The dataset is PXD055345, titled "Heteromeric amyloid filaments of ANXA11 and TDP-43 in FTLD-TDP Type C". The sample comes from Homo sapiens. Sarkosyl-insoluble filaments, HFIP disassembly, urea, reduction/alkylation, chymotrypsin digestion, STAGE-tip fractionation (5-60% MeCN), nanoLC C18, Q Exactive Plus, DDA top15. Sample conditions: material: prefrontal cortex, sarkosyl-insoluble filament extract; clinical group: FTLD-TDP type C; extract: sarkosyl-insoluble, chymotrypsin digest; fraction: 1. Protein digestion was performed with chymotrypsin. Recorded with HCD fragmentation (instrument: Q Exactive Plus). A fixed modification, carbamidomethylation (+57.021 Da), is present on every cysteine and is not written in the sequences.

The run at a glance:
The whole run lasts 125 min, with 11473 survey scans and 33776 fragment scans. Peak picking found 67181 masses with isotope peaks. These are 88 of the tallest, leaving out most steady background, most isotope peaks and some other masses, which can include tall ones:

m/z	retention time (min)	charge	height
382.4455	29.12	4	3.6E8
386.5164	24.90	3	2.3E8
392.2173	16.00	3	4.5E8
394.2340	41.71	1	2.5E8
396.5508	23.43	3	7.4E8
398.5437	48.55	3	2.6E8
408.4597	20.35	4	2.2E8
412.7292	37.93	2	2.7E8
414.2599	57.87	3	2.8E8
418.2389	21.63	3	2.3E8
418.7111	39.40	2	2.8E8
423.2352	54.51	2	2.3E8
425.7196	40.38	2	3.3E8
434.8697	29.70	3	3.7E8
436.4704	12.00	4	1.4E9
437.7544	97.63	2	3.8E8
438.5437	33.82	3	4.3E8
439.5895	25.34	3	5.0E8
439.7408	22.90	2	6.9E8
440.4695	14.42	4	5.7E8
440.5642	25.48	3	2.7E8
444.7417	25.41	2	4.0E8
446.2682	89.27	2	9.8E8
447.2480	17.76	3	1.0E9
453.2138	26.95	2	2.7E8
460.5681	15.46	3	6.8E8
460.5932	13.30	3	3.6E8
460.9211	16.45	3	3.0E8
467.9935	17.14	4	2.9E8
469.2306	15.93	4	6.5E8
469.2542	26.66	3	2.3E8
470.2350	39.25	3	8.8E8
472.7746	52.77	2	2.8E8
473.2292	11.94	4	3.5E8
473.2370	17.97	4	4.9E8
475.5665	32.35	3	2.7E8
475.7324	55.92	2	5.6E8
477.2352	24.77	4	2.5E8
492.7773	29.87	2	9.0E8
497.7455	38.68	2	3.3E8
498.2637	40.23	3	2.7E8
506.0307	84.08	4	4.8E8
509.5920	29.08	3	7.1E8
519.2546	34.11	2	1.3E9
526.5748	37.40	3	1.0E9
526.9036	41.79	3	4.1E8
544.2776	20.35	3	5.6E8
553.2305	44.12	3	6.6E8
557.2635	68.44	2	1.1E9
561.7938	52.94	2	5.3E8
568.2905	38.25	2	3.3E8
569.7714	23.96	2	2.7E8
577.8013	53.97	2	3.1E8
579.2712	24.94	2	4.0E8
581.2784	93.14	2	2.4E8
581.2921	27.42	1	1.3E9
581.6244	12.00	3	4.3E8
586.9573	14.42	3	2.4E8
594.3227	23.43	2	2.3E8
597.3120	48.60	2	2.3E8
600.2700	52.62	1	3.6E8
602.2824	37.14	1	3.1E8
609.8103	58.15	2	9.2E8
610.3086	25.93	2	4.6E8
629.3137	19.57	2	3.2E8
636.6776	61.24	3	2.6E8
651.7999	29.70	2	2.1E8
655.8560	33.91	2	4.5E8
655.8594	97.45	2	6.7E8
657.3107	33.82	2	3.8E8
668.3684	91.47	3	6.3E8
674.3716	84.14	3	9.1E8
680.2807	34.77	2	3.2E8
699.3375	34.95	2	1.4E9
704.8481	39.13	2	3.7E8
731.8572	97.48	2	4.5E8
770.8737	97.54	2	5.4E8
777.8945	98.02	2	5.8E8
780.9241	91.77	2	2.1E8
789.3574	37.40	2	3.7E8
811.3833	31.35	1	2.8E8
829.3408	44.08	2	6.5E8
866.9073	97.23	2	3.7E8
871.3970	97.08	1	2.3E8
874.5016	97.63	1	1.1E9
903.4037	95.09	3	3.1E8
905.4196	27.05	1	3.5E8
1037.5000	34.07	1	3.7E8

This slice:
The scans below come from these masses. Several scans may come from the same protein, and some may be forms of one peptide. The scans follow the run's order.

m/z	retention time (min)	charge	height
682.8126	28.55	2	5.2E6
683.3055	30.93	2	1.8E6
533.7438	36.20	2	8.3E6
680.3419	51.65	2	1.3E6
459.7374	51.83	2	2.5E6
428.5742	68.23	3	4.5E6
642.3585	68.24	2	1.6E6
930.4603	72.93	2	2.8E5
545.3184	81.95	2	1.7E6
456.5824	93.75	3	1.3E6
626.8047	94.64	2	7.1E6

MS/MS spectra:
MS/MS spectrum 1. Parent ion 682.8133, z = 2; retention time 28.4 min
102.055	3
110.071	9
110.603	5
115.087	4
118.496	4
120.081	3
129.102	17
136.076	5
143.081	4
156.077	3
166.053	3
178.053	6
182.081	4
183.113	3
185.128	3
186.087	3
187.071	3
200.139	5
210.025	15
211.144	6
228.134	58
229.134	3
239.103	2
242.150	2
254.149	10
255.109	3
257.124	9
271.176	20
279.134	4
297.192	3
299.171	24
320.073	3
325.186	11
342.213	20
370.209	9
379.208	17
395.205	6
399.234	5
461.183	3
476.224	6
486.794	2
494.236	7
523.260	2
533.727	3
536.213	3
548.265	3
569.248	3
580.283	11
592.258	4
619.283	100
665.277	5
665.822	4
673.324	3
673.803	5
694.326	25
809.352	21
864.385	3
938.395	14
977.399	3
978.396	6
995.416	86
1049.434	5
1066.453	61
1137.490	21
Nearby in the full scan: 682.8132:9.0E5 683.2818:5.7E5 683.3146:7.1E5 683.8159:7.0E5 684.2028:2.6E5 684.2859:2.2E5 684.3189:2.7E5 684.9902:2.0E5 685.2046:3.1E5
ID: GGLAAGEDNGQRGY, 99%
Fragment assignments: 102.055 imm E; 115.087 int(AA-CO); 136.076 imm Y; 143.081 int(AA); 182.081 y1; 185.128 int(LA); 186.087 int(GQ); 187.071 int(GE); 200.139 a3; 228.134 b3; 239.103 y2; 242.150 int(GLA); 271.176 a4; 299.171 b4; 342.213 a5; 370.209 b5; 395.205 y3; 461.183 y8-NH3²⁺; 523.260 y4; 533.727 y10²⁺; 569.248 y11²⁺; 580.283 y5; 673.803 prec-H2O²⁺; 694.326 y6; 809.352 y7; 938.395 y8; 977.399 y9-H2O; 978.396 y9-NH3; 995.416 y9; 1049.434 y10-NH3; 1066.453 y10; 1137.490 y11

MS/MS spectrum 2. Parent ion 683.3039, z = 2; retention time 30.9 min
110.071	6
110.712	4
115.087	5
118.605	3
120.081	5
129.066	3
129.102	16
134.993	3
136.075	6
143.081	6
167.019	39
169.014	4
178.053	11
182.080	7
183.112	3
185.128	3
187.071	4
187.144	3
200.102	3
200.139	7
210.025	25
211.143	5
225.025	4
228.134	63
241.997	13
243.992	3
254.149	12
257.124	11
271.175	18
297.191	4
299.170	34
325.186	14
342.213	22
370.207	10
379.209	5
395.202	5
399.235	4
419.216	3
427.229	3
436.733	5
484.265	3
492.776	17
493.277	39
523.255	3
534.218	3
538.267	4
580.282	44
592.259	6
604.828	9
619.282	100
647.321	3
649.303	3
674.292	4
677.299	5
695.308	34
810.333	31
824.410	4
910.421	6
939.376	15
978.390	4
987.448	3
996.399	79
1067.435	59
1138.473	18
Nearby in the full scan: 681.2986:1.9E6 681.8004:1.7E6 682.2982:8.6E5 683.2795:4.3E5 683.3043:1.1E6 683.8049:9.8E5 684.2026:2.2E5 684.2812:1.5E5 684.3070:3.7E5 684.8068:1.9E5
Against scan 1, this peptide measures about 0.98 Da heavier. Shared peaks include that scan's b3, b4, b5, y1, y3, y4 and y5. Moved by the same mass: scan 1's y6 to 695.308, y7 to 810.333, y8 to 939.376, y9 to 996.399, y10 to 1067.435.
ID: GGLAAGEDN[Deamidated]GQRGY, 99%
Fragment assignments: 115.087 int(AA-CO); 129.066 int(AG); 136.075 imm Y; 143.081 int(AA); 182.080 y1; 185.128 int(LA); 187.071 int(GE); 200.102 int(AAG); 200.139 a3; 228.134 b3; 271.175 a4; 299.170 b4; 342.213 a5; 370.207 b5; 395.202 y3; 399.235 a6; 427.229 b6; 523.255 y4; 534.218 y10²⁺; 580.282 y5; 674.292 prec-H2O²⁺; 695.308 y6; 810.333 y7; 939.376 y8; 978.390 y9-H2O; 996.399 y9; 1067.435 y10; 1138.473 y11

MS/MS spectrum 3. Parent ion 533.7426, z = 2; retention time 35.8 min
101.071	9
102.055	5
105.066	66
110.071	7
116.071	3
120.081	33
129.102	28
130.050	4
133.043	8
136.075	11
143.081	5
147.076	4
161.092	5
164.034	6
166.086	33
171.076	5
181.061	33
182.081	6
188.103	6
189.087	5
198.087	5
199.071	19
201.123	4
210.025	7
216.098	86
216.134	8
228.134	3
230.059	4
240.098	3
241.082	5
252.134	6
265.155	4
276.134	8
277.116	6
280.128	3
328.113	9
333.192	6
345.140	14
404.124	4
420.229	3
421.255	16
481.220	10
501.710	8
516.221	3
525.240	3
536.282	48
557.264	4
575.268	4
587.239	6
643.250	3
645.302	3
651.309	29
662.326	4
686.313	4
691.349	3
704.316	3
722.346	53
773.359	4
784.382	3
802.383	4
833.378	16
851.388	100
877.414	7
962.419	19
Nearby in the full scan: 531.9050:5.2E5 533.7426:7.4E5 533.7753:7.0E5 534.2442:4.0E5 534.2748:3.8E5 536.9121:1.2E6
ID: SQEADDRVF, 99%
Fragment assignments: 101.071 imm Q; 102.055 imm E; 120.081 imm F; 166.086 y1; 188.103 a2; 198.087 b2-H2O; 199.071 b2-NH3; 216.098 b2; 265.155 y2; 328.113 b3-NH3; 345.140 b3; 421.255 y3; 481.220 y8-H2O²⁺; 536.282 y4; 651.309 y5; 722.346 y6; 833.378 y7-H2O; 851.388 y7; 962.419 y8-NH3

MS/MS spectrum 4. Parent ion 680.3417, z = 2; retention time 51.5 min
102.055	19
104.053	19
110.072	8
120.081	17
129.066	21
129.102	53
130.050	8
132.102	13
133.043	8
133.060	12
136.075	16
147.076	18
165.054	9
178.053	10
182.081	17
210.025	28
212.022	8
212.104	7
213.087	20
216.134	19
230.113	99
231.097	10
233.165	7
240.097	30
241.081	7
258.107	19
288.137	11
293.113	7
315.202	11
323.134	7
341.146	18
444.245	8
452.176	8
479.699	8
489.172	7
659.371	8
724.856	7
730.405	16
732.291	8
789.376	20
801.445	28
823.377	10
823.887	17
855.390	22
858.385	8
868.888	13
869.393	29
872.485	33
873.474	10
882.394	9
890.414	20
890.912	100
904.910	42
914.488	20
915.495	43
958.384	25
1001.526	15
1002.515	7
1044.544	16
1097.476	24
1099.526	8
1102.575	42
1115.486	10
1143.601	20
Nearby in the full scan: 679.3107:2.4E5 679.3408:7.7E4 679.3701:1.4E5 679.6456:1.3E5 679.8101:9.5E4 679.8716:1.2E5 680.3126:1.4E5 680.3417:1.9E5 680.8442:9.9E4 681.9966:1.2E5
ID: EQTEAAAREEIL, 99%
Fragment assignments: 102.055 a1; 132.102 y1; 230.113 a2; 240.097 b2-H2O; 241.081 b2-NH3; 258.107 b2; 341.146 b3-H2O; 659.371 y5; 730.405 y6; 801.445 y7; 872.485 y8; 1001.526 y9; 1097.476 b10-H2O; 1102.575 y10; 1115.486 b10

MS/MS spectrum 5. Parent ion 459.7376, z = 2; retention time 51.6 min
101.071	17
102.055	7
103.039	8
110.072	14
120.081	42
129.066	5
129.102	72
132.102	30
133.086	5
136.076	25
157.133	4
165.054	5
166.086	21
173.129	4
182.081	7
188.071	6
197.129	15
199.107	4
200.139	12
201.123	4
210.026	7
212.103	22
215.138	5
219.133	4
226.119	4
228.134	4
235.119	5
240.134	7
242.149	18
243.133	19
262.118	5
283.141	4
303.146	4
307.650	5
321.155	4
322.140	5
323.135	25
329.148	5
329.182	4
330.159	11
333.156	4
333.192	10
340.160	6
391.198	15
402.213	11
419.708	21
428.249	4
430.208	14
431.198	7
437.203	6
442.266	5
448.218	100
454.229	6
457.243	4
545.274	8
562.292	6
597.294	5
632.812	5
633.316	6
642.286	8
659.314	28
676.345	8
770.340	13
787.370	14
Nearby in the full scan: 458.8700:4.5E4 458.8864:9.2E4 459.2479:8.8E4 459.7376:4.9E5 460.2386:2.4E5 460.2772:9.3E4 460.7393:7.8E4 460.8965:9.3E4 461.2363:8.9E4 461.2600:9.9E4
ID: KGFDPNQL, 99%
Fragment assignments: 101.071 imm Q; 120.081 imm F; 132.102 y1; 212.103 int(PN); 242.149 y2-H2O; 243.133 y2-NH3; 321.155 b6-H2O²⁺; 330.159 b6²⁺; 333.192 b3; 340.160 int(PNQ); 430.208 b4-H2O; 448.218 b4; 454.229 y4-NH3; 545.274 b5; 642.286 b6-NH3; 659.314 b6; 770.340 b7-NH3; 787.370 b7

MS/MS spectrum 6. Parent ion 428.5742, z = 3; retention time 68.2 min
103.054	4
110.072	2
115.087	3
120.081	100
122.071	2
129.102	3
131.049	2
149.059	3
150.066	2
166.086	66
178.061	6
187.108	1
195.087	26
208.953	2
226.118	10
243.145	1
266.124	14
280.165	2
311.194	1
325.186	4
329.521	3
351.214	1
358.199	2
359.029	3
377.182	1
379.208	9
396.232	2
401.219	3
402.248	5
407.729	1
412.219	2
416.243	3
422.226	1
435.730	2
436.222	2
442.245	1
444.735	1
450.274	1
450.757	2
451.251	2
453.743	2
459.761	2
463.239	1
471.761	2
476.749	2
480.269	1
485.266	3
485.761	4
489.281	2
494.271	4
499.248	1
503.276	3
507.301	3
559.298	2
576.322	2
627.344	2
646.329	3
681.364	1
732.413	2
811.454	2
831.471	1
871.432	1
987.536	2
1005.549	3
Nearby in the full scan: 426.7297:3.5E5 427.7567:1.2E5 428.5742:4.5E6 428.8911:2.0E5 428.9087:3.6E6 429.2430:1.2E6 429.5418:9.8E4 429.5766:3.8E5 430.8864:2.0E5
ID: GHALKPQVSSIF, 99%
Fragment assignments: 110.072 imm H; 120.081 imm F; 166.086 y1; 187.108 int(VS); 195.087 b2; 226.118 int(PQ); 266.124 b3; 325.186 int(PQV); 351.214 a4; 358.199 b7-NH3²⁺; 379.208 b4; 407.729 b8-NH3²⁺; 412.219 int(PQVS); 416.243 b8²⁺; 450.757 b9-H2O²⁺; 451.251 b9-NH3²⁺; 459.761 b9²⁺; 494.271 b10-H2O²⁺; 499.248 int(PQVSS); 503.276 b10²⁺; 507.301 b5; 732.413 b7; 987.536 b10-H2O; 1005.549 b10

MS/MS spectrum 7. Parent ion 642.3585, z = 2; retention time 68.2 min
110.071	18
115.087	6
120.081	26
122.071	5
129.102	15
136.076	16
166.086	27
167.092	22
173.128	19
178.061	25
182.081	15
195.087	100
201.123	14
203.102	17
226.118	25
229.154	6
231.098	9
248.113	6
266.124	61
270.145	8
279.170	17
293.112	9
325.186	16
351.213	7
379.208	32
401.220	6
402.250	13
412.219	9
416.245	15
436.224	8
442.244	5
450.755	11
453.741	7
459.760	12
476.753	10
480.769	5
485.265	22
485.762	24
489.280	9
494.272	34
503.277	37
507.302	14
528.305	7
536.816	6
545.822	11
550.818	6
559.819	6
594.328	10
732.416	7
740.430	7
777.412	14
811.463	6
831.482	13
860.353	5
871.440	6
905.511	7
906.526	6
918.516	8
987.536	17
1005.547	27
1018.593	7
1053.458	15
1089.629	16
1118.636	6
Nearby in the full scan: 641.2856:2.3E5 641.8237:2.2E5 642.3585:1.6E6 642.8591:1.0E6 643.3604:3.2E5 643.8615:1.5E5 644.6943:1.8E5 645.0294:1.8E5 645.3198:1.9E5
The same neutral mass as scan 6, at another charge and at about the same time. Shared peaks include scan 6's b4, b5, b7, b8²⁺, b9²⁺, b10, b10²⁺ and y1.
ID: GHALKPQVSSIF, 99%
Fragment assignments: 110.071 imm H; 120.081 imm F; 166.086 y1; 167.092 a2; 173.128 int(SI-CO); 195.087 b2; 201.123 int(SI); 226.118 int(PQ); 248.113 b3-H2O; 266.124 b3; 279.170 y2; 325.186 int(PQV); 351.213 a4; 379.208 b4; 412.219 int(PQVS); 416.245 b8²⁺; 450.755 b9-H2O²⁺; 459.760 b9²⁺; 494.272 b10-H2O²⁺; 503.277 b10²⁺; 507.302 b5; 550.818 b11-H2O²⁺; 559.819 b11²⁺; 732.416 b7; 777.412 y7; 831.482 b8; 905.511 y8; 918.516 b9; 987.536 b10-H2O; 1005.547 b10; 1018.593 y9; 1089.629 y10; 1118.636 b11

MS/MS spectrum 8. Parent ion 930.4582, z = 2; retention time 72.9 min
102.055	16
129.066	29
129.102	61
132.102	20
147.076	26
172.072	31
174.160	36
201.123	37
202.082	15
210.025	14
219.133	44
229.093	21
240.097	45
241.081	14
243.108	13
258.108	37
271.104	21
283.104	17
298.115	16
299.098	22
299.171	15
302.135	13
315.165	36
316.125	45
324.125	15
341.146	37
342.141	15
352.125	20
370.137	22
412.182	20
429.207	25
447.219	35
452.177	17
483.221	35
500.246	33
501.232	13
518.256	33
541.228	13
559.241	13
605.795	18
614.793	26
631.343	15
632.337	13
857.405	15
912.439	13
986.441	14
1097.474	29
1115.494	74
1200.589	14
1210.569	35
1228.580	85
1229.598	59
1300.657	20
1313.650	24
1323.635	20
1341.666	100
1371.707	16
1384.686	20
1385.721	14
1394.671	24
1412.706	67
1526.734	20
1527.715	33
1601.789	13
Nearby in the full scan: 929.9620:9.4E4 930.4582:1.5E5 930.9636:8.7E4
ID: EQTEAAAREEILANGGSL as its M+1 isotope, 99%
Fragment assignments: 102.055 a1; 132.102 y1; 172.072 int(NG); 201.123 y2-H2O; 202.082 int(GGS); 219.133 y2; 229.093 int(NGG); 240.097 b2-H2O; 241.081 b2-NH3; 243.108 int(ANG); 258.108 b2; 299.171 int(LAN); 302.135 int(TEA); 315.165 y4-H2O; 316.125 int(NGGS); 341.146 b3-H2O; 429.207 y5-H2O; 447.219 y5; 500.246 y6-H2O; 501.232 y6-NH3; 518.256 y6; 541.228 b5-H2O; 559.241 b5; 605.795 b11-H2O²⁺; 614.793 b11²⁺; 631.343 y7; 857.405 b8; 986.441 b9; 1097.474 b10-H2O; 1115.494 b10; 1200.589 a11; 1210.569 b11-H2O; 1228.580 b11; 1323.635 b12-H2O; 1341.666 b12; 1371.707 y14; 1394.671 b13-H2O; 1412.706 b13; 1526.734 b14; 1601.789 y16

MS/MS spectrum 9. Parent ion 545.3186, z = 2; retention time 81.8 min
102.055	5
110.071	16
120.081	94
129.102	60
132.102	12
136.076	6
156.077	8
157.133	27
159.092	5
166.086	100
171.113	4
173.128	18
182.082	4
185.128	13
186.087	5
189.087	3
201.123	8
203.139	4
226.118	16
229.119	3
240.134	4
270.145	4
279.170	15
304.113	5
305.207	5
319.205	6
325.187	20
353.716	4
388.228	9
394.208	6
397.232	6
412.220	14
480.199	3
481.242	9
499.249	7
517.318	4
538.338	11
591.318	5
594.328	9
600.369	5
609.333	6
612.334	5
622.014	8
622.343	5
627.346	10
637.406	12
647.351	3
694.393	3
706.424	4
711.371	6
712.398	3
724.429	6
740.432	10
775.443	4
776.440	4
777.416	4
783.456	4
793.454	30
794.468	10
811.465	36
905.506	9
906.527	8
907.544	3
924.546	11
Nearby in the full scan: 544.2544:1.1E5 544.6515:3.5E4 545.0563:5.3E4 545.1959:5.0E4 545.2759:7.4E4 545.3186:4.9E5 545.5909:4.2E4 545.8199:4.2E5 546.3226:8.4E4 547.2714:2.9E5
Relative to scan 6, this peptide measures about 194.08 Da lighter. Shared peaks include that scan's y1. Moved by the same mass, divided by the ion's charge: that scan's b4 to 185.128 (b2 here), b7 to 538.338 (b5 here), b8²⁺ to 319.205 (b6²⁺ here), b10 to 811.465 (b8 here).
ID: ALKPQVSSIF, 99%
Fragment assignments: 120.081 imm F; 157.133 a2; 166.086 y1; 173.128 int(SI-CO); 185.128 b2; 201.123 int(SI); 226.118 int(PQ); 279.170 y2; 319.205 b6²⁺; 325.187 int(PQV); 353.716 b7-H2O²⁺; 397.232 b8-H2O²⁺; 412.220 int(PQVS); 499.249 int(PQVSS); 538.338 b5; 612.334 int(PQVSSI); 637.406 b6; 706.424 b7-H2O; 724.429 b7; 777.416 y7; 793.454 b8-H2O; 811.465 b8; 905.506 y8; 906.527 b9-H2O; 924.546 b9

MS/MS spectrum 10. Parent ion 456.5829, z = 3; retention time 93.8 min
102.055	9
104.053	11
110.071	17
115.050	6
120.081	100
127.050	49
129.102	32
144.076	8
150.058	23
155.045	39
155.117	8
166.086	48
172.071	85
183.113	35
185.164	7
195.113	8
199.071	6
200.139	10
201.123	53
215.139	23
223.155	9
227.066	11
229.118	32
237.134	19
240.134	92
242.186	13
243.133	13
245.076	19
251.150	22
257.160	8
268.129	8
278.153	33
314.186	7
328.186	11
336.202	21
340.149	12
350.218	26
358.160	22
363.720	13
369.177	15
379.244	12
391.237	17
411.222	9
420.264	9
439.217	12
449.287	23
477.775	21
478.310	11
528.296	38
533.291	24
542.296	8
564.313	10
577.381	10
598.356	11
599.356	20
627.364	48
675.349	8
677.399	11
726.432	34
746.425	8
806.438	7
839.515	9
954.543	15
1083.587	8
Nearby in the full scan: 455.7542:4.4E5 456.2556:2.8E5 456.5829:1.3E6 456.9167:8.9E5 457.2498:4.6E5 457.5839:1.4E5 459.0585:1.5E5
ID: GNIEDLVVHIKM, 99%
Fragment assignments: 102.055 imm E; 104.053 imm M; 110.071 imm H; 144.076 a2; 150.058 y1; 155.045 b2-NH3; 172.071 b2; 257.160 a3; 268.129 b3-NH3; 278.153 y2; 314.186 y5²⁺; 328.186 int(DLV); 336.202 int(VVH); 340.149 int(IED-H2O); 350.218 int(VHI); 358.160 int(IED); 363.720 y6²⁺; 379.244 int(HIK); 391.237 y3; 420.264 y7²⁺; 449.287 int(LVVH); 477.775 y8²⁺; 478.310 int(VHIK); 528.296 y4; 533.291 y9-H2O²⁺; 542.296 y9²⁺; 627.364 y5; 726.432 y6; 839.515 y7; 954.543 y8; 1083.587 y9

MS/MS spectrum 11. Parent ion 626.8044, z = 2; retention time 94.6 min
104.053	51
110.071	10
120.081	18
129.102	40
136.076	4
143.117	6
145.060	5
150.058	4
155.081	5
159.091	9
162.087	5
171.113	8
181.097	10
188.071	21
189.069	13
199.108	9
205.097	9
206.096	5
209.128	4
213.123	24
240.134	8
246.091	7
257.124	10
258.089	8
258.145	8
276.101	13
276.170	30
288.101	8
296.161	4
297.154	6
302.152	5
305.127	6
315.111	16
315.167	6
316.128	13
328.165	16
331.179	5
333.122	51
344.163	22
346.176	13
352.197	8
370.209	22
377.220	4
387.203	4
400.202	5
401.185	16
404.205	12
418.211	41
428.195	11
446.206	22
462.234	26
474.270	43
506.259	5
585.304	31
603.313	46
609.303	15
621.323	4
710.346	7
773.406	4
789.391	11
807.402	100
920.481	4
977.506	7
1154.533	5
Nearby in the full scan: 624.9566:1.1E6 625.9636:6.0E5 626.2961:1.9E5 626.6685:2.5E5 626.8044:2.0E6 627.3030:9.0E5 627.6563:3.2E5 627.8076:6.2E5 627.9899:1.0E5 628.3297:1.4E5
ID: SGMGLPTFKEW, 99%
Fragment assignments: 104.053 imm M; 120.081 imm F; 143.117 int(GL-CO); 145.060 b2; 159.091 imm W; 171.113 int(GL); 181.097 int(PT-H2O); 189.069 int(GM); 199.108 int(PT); 205.097 y1; 240.134 int(KE-H2O); 246.091 int(GMG); 258.089 b3-H2O; 258.145 int(KE); 276.101 b3; 276.170 int(FK); 302.152 int(MGL); 305.127 a4; 315.111 b4-H2O; 316.128 y2-H2O; 328.165 int(PTF-H2O); 333.122 b4; 346.176 int(PTF); 377.220 int(TFK); 404.205 y6²⁺; 418.211 a5; 428.195 b5-H2O; 446.206 b5; 462.234 y3; 474.270 int(PTFK); 506.259 int(TFKE); 603.313 int(PTFKE); 609.303 y4; 710.346 y5; 789.391 y6-H2O; 807.402 y6; 920.481 y7; 977.506 y8

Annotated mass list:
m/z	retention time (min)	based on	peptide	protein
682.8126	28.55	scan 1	GGLAAGEDNGQRGY	AGPS
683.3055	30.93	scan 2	GGLAAGEDN[Deamidated]GQRGY	AGPS
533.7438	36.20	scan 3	SQEADDRVF	AGPS
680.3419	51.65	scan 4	EQTEAAAREEIL	AGPS
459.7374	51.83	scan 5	KGFDPNQL	AGPS
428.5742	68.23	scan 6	GHALKPQVSSIF	AGPS
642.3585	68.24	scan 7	GHALKPQVSSIF	AGPS
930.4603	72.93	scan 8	EQTEAAAREEILANGGSL as its M+1 isotope	AGPS
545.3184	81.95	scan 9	ALKPQVSSIF	AGPS
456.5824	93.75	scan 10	GNIEDLVVHIKM	AGPS
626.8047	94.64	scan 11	SGMGLPTFKEW	AGPS

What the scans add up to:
- Scans 1, 2, 3, 4, 5, 6, 7, 8, 9, 10 and 11: 9 peptides of Alkyldihydroxyacetonephosphate synthase, peroxisomal (AGPS, O00116). These scans cover residues 121-131, 176-184, 327-338, 429-440, 456-463, 492-505 and 596-613 of its 658 residues.